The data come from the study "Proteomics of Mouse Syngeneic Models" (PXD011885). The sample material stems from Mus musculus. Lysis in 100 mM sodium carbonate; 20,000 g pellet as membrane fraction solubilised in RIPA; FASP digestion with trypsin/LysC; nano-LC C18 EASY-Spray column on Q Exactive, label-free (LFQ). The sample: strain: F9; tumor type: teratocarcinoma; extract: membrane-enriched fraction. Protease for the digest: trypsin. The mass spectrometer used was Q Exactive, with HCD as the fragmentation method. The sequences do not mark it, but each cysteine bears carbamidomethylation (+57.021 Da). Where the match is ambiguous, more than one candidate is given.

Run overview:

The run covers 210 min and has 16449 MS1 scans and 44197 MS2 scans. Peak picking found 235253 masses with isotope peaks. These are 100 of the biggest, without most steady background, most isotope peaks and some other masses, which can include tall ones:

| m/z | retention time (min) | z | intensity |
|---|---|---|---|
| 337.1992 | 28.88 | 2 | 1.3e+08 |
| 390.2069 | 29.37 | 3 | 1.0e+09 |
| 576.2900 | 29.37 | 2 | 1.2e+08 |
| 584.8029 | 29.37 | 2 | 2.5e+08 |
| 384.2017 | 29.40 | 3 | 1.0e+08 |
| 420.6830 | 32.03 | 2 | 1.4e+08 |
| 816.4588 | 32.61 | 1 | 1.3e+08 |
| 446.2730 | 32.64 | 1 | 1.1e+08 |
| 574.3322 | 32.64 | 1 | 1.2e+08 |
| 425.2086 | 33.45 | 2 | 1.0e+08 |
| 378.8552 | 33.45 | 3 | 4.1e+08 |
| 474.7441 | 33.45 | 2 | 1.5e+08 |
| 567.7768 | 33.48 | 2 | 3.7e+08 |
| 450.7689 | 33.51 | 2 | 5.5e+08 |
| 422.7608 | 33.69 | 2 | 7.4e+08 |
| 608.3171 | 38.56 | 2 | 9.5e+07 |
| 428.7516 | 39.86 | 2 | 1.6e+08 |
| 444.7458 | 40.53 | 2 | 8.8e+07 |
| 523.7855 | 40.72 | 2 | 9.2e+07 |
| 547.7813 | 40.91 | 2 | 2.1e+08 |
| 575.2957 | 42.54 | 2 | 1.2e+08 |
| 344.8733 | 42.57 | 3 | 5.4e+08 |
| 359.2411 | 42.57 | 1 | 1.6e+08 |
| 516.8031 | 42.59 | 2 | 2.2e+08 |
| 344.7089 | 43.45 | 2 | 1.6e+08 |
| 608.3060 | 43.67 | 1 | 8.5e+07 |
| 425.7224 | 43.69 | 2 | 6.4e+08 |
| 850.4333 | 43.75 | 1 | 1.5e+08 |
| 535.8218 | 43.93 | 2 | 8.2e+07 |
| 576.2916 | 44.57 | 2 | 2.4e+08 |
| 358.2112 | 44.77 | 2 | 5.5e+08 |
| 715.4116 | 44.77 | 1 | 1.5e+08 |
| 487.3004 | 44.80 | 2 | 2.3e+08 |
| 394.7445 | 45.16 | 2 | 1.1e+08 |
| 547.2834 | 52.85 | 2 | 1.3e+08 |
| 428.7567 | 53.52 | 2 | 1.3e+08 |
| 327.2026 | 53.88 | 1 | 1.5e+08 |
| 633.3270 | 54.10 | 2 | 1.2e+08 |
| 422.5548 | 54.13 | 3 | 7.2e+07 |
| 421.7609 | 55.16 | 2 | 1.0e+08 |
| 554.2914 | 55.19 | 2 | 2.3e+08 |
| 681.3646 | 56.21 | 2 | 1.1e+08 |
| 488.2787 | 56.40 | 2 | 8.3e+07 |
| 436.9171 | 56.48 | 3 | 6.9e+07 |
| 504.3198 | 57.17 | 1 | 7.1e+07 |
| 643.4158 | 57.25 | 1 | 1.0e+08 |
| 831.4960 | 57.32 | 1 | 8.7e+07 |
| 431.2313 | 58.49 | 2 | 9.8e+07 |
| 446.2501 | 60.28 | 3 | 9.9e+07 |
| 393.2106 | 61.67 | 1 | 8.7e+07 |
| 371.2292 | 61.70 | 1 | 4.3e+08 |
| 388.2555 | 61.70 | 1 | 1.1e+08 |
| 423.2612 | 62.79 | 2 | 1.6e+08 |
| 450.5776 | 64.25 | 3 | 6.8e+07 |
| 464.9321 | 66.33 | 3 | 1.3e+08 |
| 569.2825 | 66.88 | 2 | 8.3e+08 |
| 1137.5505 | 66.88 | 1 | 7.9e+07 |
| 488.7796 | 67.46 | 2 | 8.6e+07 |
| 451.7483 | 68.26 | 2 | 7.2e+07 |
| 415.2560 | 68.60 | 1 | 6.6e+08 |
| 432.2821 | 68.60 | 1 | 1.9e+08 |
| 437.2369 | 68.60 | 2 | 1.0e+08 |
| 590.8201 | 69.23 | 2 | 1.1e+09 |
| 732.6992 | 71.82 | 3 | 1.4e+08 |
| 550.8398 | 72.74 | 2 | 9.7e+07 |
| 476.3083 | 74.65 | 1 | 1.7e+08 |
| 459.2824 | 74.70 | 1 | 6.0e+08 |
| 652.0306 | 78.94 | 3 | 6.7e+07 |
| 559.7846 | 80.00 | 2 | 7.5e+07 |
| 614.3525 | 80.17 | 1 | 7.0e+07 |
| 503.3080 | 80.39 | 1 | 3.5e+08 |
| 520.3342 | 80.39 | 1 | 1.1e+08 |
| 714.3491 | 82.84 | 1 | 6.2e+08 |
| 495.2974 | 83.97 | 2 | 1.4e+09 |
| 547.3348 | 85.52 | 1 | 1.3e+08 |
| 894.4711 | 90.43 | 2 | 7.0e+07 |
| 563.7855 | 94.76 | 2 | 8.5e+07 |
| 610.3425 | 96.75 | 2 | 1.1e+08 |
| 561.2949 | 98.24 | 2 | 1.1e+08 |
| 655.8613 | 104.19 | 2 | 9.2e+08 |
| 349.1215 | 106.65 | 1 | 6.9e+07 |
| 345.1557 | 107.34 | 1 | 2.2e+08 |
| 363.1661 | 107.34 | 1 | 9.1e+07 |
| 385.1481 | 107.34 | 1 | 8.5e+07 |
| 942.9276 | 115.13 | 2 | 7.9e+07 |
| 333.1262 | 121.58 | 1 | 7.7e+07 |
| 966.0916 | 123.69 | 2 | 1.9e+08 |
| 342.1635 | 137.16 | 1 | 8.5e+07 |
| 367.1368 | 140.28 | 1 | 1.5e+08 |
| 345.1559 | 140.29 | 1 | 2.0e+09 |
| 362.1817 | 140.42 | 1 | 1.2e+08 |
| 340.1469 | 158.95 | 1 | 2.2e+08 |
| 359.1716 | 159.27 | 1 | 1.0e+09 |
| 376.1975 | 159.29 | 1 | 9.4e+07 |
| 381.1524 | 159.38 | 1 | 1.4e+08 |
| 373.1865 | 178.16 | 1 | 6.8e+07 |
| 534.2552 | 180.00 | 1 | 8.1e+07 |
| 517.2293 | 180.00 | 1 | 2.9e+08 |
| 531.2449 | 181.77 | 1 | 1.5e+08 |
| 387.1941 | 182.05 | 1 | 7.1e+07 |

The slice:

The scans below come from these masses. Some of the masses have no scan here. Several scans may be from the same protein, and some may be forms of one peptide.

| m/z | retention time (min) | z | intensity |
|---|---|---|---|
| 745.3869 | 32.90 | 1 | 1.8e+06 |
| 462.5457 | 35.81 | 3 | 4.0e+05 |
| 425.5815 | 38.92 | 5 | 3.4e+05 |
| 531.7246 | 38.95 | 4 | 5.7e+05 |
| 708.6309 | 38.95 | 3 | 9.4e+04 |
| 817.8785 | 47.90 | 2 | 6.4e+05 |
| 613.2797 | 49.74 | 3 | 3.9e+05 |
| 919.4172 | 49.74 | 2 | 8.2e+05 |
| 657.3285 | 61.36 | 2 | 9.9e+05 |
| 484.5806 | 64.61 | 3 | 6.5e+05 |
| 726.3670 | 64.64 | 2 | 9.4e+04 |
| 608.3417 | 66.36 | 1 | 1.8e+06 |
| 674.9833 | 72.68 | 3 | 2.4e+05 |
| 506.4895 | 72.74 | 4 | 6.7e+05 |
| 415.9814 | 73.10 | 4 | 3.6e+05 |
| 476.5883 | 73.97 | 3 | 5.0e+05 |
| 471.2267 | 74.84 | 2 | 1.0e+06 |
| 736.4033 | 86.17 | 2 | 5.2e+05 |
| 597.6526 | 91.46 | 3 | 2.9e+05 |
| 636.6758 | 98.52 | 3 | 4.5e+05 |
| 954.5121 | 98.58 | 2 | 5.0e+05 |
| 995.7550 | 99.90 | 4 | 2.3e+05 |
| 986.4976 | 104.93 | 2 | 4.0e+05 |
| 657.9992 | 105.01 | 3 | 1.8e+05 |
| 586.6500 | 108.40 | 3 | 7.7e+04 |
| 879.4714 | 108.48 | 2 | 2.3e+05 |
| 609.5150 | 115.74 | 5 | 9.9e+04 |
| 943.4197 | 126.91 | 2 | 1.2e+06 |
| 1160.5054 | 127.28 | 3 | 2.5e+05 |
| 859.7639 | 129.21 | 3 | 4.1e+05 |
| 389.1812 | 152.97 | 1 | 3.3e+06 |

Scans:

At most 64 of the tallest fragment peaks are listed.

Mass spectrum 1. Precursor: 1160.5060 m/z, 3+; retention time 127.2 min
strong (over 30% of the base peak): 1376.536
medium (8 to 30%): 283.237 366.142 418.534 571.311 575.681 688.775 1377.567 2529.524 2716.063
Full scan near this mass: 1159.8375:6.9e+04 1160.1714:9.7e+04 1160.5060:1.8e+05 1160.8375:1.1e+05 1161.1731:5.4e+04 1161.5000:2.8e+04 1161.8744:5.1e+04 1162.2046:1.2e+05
Peptide: ELITNPAESCEDINECLLPGFSCGDFAMCK isolated at M+2
How sure: tentative, 60%
Protein: Adhesion G protein-coupled receptor E5 (Adgre5, Q9Z0M6), if the peptide is right
Peak assignments: y12 = 1376.536, y12++ = 688.775, b5 = 571.311

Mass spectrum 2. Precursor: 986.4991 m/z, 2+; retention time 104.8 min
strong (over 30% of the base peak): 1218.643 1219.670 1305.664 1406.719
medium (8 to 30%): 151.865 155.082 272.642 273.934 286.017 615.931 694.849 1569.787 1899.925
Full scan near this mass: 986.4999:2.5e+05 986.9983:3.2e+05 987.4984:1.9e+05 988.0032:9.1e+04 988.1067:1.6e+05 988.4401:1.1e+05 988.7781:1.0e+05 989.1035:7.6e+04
Peptide: GPFTYTSPSNTELSLMVK
How sure: good, 90%
Protein: Adhesion G protein-coupled receptor E5 (Adgre5, Q9Z0M6)
Peak assignments: y11 = 1218.643, y13 = 1406.719, y12 = 1305.664, y14 = 1569.787, b2 = 155.082

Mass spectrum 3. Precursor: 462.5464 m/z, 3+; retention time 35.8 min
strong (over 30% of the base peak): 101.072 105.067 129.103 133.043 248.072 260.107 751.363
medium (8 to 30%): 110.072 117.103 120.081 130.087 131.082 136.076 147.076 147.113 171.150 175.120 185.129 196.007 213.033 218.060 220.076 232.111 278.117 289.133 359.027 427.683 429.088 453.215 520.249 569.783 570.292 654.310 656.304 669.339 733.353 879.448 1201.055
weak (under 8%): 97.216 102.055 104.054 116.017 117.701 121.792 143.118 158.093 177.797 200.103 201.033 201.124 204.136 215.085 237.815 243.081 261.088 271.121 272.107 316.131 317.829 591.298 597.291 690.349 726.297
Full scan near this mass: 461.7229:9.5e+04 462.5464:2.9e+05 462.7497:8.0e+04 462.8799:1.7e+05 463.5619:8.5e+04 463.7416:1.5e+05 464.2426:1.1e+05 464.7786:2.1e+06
Peptide: SCVCKPGFSSEK
How sure: firm, 99%
Protein: Adhesion G protein-coupled receptor E5 (Adgre5, Q9Z0M6)
Peak assignments: y7 = 751.363, y1-H2O = 129.103, b2 = 248.072, imm C(cam) = 133.043, y9++ = 520.249, y1 = 147.113, y1-NH3 = 130.087, a2 = 220.076, imm F = 120.081, y6 = 654.310, y10++ = 569.783, y7-H2O = 733.353, y5 = 597.291, imm E = 102.055

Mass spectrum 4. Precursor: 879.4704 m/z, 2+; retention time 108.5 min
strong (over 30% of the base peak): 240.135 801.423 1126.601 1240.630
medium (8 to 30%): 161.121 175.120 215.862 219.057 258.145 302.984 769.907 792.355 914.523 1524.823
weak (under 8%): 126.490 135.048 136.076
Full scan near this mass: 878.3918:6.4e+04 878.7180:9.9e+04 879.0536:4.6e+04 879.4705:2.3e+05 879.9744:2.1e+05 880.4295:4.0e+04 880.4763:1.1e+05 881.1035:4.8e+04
Peptide: GTVLFNPDLPGLQCVK
How sure: good, 90%
Protein: Nuclear receptor subfamily 0 group B member 1 (Nr0b1, Q61066)
Peak assignments: y10 = 1126.601, y7 = 801.423, y11 = 1240.630, b3-H2O = 240.135, y8 = 914.523, b3 = 258.145

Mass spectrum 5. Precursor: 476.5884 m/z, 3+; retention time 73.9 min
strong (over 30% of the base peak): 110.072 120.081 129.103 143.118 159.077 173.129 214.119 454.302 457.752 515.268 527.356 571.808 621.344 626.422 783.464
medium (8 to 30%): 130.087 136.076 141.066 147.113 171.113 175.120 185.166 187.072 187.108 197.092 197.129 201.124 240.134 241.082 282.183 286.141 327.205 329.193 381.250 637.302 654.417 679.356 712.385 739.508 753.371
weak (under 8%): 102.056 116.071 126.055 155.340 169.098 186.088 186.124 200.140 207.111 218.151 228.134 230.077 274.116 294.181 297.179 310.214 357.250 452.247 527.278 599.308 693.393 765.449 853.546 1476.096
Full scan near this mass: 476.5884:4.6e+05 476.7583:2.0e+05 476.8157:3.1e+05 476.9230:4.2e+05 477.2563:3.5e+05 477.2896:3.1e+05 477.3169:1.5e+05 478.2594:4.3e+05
Peptide: ADVLDNALMRPGR
How sure: firm, 99%
Protein: Mitochondrial inner membrane m-AAA protease component paraplegin (Spg7, Q3ULF4)
Peak assignments: y10++ = 571.808, y9++ = 515.268, y8++ = 457.752, y11++ = 621.344, a2 = 159.077, b2 = 187.072, y3 = 329.193, b3 = 286.141, y1 = 175.120, y6-NH3 = 712.385, y5-NH3 = 599.308

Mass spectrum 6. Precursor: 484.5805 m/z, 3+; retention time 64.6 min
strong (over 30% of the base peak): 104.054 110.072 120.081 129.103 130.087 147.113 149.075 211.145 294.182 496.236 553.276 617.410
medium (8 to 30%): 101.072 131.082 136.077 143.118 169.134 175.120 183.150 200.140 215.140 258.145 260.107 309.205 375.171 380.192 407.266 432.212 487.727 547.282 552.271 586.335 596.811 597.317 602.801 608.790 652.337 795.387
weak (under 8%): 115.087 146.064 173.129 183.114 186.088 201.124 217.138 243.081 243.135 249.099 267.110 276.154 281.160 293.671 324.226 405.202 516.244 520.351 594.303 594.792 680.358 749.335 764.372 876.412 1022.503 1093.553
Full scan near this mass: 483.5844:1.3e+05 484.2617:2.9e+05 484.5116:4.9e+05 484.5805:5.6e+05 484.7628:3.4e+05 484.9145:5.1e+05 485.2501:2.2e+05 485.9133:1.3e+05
Peptide: MQVANIDKFEEK
How sure: firm, 99%
Protein: Mitochondrial inner membrane m-AAA protease component paraplegin (Spg7, Q3ULF4)
Peak assignments: imm M = 104.054, y1-H2O = 129.103, y1 = 147.113, y1-NH3 = 130.087, imm F = 120.081, y11-NH3++ = 652.337, b2 = 260.107, y6 = 795.387, imm Q = 101.072, y2-H2O = 258.145, y9++ = 547.282, y4 = 552.271, y10++ = 596.811, y5 = 680.358, b2-NH3 = 243.081, y8 = 1022.503, y2 = 276.154, y9 = 1093.553, y3 = 405.202

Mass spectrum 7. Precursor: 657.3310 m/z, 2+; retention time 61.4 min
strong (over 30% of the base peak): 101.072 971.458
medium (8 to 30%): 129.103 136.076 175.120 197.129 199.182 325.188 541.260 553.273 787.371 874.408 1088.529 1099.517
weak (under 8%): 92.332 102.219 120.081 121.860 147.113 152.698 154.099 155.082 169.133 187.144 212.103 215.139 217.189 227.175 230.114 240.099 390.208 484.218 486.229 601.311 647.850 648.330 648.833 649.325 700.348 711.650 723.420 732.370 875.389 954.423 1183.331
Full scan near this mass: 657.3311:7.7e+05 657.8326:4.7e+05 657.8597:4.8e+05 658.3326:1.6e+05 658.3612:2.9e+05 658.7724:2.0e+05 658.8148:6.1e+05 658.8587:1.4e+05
Peptide: LTQPSSFYSQR
How sure: firm, 99%
Protein: Mitochondrial inner membrane m-AAA protease component paraplegin (Spg7, Q3ULF4)
Peak assignments: y8 = 971.458, imm Q = 101.072, b2-H2O = 197.129, y9-H2O++ = 541.260, y4 = 553.273, b3-H2O = 325.188, y7 = 874.408, y1 = 175.120, y6 = 787.371, imm Y = 136.076, y9 = 1099.517, internal TQ = 230.114, y8-NH3 = 954.423, imm F = 120.081, y5 = 700.348, y3 = 390.208, prec-H2O++ iso1 = 648.833, a2 = 187.144, b2 = 215.139, y8++ = 486.229, prec-H2O++ = 648.330, internal TQ-H2O = 212.103

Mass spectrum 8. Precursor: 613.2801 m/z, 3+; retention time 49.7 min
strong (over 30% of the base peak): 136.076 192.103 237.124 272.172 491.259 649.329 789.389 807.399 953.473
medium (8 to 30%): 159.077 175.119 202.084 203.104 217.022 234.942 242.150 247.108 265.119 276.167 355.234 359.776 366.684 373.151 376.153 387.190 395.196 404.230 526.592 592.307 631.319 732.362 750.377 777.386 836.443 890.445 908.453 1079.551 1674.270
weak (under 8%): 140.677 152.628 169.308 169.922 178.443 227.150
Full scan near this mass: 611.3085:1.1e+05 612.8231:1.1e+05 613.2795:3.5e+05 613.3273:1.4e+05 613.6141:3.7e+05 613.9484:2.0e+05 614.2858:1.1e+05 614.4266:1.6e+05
Peptide: YTEFNSSTTGTGTSQTR
How sure: firm, 99%
Protein: Adhesion G protein-coupled receptor E5 (Adgre5, Q9Z0M6)
Peak assignments: y6 = 649.329, imm Y = 136.076, y8 = 807.399, a2 = 237.124, y8-H2O = 789.389, y4 = 491.259, y7 = 750.377, y1 = 175.119, y5 = 592.307, b2-H2O = 247.108, y8-H2O++ = 395.196, y6-H2O = 631.319, b2 = 265.119, y7-H2O = 732.362, y9 = 908.453, b3-H2O = 376.153, y7-H2O++ = 366.684, y3 = 404.230, y2 = 276.167, internal TG = 159.077, internal NS = 202.084, internal TT = 203.104

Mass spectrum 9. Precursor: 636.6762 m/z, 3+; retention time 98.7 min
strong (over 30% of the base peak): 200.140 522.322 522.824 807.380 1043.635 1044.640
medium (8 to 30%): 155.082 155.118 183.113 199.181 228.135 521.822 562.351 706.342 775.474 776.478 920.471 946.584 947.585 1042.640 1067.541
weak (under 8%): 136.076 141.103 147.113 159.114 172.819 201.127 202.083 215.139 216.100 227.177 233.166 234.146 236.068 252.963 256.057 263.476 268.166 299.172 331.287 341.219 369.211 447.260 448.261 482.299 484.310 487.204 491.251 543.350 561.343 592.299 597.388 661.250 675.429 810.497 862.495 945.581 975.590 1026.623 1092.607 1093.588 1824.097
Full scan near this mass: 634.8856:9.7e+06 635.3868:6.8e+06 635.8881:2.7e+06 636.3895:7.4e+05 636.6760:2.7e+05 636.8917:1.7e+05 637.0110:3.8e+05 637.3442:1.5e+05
Peptide: LLSNINSVFLTNTNTEK
How sure: good, 90%
Protein: Adhesion G protein-coupled receptor E5 (Adgre5, Q9Z0M6)
Peak assignments: y7 = 807.380, y9 = 1067.541, y8 = 920.471, y6 = 706.342, a2 = 199.181, y5 = 592.299, y4 = 491.251, b2 = 227.177, y1 = 147.113

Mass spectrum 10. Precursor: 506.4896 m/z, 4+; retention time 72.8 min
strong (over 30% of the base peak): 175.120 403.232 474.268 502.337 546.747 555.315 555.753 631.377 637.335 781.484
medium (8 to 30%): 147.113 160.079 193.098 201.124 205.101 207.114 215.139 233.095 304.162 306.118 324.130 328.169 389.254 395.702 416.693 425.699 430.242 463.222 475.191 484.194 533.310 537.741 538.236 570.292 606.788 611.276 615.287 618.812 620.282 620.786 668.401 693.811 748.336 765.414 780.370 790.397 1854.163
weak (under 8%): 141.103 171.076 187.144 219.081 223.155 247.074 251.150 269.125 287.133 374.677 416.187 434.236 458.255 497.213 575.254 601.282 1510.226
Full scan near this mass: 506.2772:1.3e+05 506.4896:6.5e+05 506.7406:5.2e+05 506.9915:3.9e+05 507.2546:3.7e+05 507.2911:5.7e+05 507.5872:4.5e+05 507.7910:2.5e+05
Peptide: EGHTSVHTFNFEYAVER
How sure: firm, 99%
Protein: Mitochondrial inner membrane m-AAA protease component paraplegin (Spg7, Q3ULF4)
Peak assignments: y5 = 637.335, y4 = 474.268, b10++ = 555.753, y3 = 403.232, y1 = 175.120, b10-H2O++ = 546.747, y2 = 304.162, b11-H2O++ iso1 = 620.786, b12++ = 693.811, b6 = 611.276, b7 = 748.336, b11-H2O++ = 620.282, internal EYAV = 463.222, b3-H2O = 306.118, b3 = 324.130, y2-NH3 = 287.133, b8-H2O++ = 416.187, b7++ = 374.677

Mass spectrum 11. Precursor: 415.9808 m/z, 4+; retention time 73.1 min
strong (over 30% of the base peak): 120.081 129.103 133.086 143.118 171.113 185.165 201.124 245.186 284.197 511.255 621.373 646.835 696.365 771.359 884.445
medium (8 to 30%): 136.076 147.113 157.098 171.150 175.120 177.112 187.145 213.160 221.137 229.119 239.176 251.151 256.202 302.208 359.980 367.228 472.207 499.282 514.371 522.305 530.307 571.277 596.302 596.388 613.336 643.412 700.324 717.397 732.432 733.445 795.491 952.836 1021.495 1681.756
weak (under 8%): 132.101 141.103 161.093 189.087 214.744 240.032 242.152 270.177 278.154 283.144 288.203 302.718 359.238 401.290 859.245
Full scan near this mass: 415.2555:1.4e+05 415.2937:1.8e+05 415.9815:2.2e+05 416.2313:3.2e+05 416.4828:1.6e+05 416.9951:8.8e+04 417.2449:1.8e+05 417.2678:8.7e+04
Peptide: LGVVTGLHLAEVCHR
How sure: firm, 99%
Protein: Natural resistance-associated macrophage protein 2 (Slc11a2, P49282)
Peak assignments: y6 = 771.359, b2 = 171.113, y7 = 884.445, y11++ = 646.835, y8++ = 511.255, y12++ = 696.365, a2 = 143.118, y1 = 175.120, y4 = 571.277, y5 = 700.324, y3 = 472.207, y10++ = 596.302, y8 = 1021.495, b3 = 270.177

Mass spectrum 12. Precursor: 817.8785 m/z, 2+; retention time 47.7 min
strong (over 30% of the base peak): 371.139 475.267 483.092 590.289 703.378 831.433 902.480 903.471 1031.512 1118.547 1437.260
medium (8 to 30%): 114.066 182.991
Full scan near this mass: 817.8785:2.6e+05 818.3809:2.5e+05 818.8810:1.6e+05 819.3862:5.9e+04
Peptide: EMQQSEAQIDTAQR
How sure: firm, 99%
Protein: Probable ATP-dependent RNA helicase DDX27 (Ddx27, Q921N6)
Peak assignments: y6 = 703.378, y10 = 1118.547, y8 = 902.480, y5 = 590.289, y4 = 475.267, b3-H2O = 371.139, y7 = 831.433, y9 = 1031.512

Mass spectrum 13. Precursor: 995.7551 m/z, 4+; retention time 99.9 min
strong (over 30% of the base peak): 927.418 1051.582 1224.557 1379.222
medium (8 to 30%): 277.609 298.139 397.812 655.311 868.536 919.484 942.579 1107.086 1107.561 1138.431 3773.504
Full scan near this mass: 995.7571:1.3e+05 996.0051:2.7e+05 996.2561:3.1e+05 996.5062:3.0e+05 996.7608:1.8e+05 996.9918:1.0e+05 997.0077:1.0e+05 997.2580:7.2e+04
Peptide: RQETEGPEPAEPQATEQPQMVSAEAGHLLPAAAVQAIK
How sure: tentative, 60%
Protein: Nuclear receptor subfamily 0 group B member 1 (Nr0b1, Q61066), if the peptide is right
Peak assignments: b11 = 1224.557, b8 = 927.418, y21++ = 1051.582, y27+++ = 919.484, y9 = 868.536, internal PQATEQ = 655.311, y22-NH3++ = 1107.086

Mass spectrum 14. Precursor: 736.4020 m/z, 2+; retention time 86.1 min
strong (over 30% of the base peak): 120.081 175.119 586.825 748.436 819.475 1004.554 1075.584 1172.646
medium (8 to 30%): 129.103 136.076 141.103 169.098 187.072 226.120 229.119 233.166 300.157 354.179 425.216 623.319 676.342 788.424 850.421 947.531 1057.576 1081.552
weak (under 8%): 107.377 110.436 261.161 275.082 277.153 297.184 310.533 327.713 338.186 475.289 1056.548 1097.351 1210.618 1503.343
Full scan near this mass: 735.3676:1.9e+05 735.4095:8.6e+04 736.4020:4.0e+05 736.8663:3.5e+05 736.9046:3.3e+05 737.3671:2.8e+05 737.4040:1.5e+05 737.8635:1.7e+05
Peptide: EGLPAGQAPSLLYR
How sure: firm, 99%
Protein: Nuclear receptor subfamily 0 group B member 1 (Nr0b1, Q61066)
Peak assignments: y11++ = 586.825, y6 = 748.436, y9 = 1004.554, y7 = 819.475, y11 = 1172.646, y1 = 175.119, y10 = 1075.584, internal PA = 169.098, internal PAGQ = 354.179, internal PA-CO = 141.103, y10-H2O = 1057.576, b2 = 187.072, b3 = 300.157, internal PAGQA = 425.216, y8 = 947.531, imm Y = 136.076, internal PAG = 226.120, internal LY = 277.153, y2 = 338.186

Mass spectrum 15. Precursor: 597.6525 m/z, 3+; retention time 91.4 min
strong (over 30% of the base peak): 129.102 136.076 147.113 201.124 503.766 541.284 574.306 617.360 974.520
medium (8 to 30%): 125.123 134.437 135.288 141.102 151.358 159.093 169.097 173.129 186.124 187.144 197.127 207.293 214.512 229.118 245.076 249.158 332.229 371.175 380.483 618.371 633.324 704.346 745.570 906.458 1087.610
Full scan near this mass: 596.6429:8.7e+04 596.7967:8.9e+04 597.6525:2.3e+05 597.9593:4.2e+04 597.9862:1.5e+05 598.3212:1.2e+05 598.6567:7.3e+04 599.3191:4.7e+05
Peptide: APCIVYIDEIDAVGKK
How sure: good, 90%
Protein: Mitochondrial inner membrane m-AAA protease component paraplegin (Spg7, Q3ULF4)
Peak assignments: y6 = 617.360, internal ID-CO = 201.124, imm Y = 136.076, y9 = 974.520, b5 = 541.284, y1-H2O = 129.102, y1 = 147.113, a2 = 141.102, internal ID = 229.118, b6 = 704.346, y10 = 1087.610, internal DE = 245.076, y3 = 332.229, internal PCI = 371.175, internal GK = 186.124, b2 = 169.097

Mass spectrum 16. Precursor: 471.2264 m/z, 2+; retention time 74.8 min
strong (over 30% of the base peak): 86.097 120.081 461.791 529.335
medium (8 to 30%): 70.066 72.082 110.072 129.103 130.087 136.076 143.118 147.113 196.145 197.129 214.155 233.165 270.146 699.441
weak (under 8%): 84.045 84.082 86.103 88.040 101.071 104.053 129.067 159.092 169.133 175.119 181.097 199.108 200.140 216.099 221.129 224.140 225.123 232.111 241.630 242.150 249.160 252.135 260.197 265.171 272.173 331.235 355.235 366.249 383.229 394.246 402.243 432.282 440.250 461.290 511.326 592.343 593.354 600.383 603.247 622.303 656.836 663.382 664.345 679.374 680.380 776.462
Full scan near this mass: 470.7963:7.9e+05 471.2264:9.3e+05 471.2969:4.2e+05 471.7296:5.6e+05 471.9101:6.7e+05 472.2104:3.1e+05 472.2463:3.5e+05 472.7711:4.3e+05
Peptide: SAGM[Oxidation]DGFLK
How sure: good, 90%
Protein: MAP7 domain-containing protein 2 (Map7d2, A2AG50)
Peak assignments: imm L/I = 86.097, imm F = 120.081, y1 = 147.113, y1-H2O = 129.103, y1-NH3 = 130.087, imm M = 104.053, y2 = 260.197, imm K-NH3 = 84.082, imm D = 88.040, b3 = 216.099
Probably mixed in: QLGLPTALK [z=2] - b2 = 242.150, y3 = 331.235, y4 = 432.282, y5 = 529.335, y7 = 699.441

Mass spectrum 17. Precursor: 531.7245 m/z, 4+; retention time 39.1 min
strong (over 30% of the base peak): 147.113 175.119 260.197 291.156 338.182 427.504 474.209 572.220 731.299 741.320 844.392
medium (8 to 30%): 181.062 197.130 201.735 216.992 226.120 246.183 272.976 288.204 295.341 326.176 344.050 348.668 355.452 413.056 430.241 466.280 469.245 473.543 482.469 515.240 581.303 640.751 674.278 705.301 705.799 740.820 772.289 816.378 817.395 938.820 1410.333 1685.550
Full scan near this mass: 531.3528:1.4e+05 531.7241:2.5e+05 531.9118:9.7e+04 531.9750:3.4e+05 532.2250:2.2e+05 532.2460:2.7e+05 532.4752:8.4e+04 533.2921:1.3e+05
Peptide: DDDRTAGIHGDCDDDKYR
How sure: firm, 99%
Protein: Zinc finger protein-like 1 (Zfpl1, Q9DB43)
Peak assignments: y2 = 338.182, y4++ = 291.156, y10+++ = 427.504, y1 = 175.119, y16++++ = 474.209, b7 = 731.299, y9++ = 572.220, b14++ = 772.289, y4 = 581.303, y10++ = 640.751, b6 = 674.278, y3 = 466.280, y5++ = 348.668

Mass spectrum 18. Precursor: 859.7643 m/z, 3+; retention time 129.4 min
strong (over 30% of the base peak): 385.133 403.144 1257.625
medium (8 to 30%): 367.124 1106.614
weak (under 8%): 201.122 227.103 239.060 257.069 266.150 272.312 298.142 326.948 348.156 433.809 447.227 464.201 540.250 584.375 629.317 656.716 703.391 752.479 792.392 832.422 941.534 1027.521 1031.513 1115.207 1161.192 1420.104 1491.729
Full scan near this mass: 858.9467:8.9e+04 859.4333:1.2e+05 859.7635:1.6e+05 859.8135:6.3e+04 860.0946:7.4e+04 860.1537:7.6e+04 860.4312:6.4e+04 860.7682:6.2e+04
Peptide: QFGMAPSIGPVSFPEAQEGLMGIGR isolated at M+1
How sure: good, 90%
Protein: Mitochondrial inner membrane m-AAA protease component paraplegin (Spg7, Q3ULF4)
Peak assignments: y12 = 1257.625, y7 = 703.391, y14 = 1491.729, y12++ = 629.317, b4 = 464.201

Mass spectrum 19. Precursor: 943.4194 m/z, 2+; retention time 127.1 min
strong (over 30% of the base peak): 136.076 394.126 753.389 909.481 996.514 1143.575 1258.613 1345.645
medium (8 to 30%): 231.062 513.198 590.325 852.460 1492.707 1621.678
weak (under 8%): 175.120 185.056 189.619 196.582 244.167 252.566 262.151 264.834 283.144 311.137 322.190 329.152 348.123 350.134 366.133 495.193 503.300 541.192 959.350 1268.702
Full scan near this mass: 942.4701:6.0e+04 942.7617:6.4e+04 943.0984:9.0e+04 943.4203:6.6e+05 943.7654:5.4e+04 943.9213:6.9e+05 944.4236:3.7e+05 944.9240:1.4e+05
Peptide: no confident match

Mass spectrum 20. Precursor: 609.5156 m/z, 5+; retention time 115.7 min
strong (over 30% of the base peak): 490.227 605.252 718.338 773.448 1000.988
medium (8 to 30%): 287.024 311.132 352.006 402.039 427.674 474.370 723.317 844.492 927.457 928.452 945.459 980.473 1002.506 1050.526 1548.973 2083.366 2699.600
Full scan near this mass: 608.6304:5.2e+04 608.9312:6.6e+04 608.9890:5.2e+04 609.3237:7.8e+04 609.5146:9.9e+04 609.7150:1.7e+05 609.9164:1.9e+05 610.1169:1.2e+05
Peptide: LIDHLHNCPSFHLSSIEVLILDEADR
How sure: tentative, 60%
Protein: Probable ATP-dependent RNA helicase DDX27 (Ddx27, Q921N6), if the peptide is right
Peak assignments: y5 = 605.252, b17++ = 1000.988, y6 = 718.338, y4 = 490.227, b16-H2O++ = 927.457, b18++ = 1050.526

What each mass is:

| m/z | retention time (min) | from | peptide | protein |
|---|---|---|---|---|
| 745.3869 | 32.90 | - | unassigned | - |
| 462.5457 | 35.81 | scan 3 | SCVCKPGFSSEK | Adgre5 |
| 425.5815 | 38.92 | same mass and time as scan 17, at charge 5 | DDDRTAGIHGDCDDDKYR | Zfpl1 |
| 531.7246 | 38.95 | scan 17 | DDDRTAGIHGDCDDDKYR | Zfpl1 |
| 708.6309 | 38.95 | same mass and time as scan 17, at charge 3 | DDDRTAGIHGDCDDDKYR | Zfpl1 |
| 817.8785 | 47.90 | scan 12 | EMQQSEAQIDTAQR | Ddx27 |
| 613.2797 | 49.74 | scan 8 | YTEFNSSTTGTGTSQTR | Adgre5 |
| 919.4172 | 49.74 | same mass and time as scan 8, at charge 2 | YTEFNSSTTGTGTSQTR | Adgre5 |
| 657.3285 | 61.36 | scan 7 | LTQPSSFYSQR | Spg7 |
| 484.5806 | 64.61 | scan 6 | MQVANIDKFEEK | Spg7 |
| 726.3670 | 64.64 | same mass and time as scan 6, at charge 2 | MQVANIDKFEEK | Spg7 |
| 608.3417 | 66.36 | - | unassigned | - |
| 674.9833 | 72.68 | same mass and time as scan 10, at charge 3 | EGHTSVHTFNFEYAVER | Spg7 |
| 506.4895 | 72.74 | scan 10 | EGHTSVHTFNFEYAVER | Spg7 |
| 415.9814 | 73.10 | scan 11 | LGVVTGLHLAEVCHR | Slc11a2 |
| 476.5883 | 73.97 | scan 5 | ADVLDNALMRPGR | Spg7 |
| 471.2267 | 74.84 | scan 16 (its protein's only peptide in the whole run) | SAGM[Oxidation]DGFLK | Map7d2 (rests on one peptide) |
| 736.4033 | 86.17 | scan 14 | EGLPAGQAPSLLYR | Nr0b1 |
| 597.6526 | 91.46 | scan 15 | APCIVYIDEIDAVGKK | Spg7 |
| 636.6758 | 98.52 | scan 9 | LLSNINSVFLTNTNTEK | Adgre5 |
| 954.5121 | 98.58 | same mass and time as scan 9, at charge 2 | LLSNINSVFLTNTNTEK | Adgre5 |
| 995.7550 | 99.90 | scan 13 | RQETEGPEPAEPQATEQPQMVSAEAGHLLPAAAVQAIK (uncertain) | Nr0b1, if the peptide is right |
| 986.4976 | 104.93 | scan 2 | GPFTYTSPSNTELSLMVK | Adgre5 |
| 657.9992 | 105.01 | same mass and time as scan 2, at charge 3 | GPFTYTSPSNTELSLMVK | Adgre5 |
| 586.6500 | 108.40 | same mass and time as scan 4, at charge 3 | GTVLFNPDLPGLQCVK | Nr0b1 |
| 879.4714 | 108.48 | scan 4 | GTVLFNPDLPGLQCVK | Nr0b1 |
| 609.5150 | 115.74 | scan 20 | LIDHLHNCPSFHLSSIEVLILDEADR (uncertain) | Ddx27, if the peptide is right |
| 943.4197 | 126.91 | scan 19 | unassigned | - |
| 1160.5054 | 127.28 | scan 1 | ELITNPAESCEDINECLLPGFSCGDFAMCK isolated at M+2 (uncertain) | Adgre5, if the peptide is right |
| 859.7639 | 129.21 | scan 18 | QFGMAPSIGPVSFPEAQEGLMGIGR isolated at M+1 | Spg7 |
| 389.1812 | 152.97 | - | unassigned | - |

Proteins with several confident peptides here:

- Scans 2, 3, 8 and 9: 4 peptides of Adhesion G protein-coupled receptor E5 (Adgre5, Q9Z0M6). These scans cover residues 46-57, 346-363, 441-457 and 793-809 of its 818 residues. Scan 1 may belong here too.
- Scans 4 and 14: 2 peptides of Nuclear receptor subfamily 0 group B member 1 (Nr0b1, Q61066). These scans cover residues 120-133 and 385-400 of its 472 residues. Scan 13 may belong here too.
- Scans 5, 6, 7, 10, 15 and 18: 6 peptides of Mitochondrial inner membrane m-AAA protease component paraplegin (Spg7, Q3ULF4). These scans cover residues 214-225, 401-416, 458-470, 498-508, 535-551 and 664-688 of its 781 residues.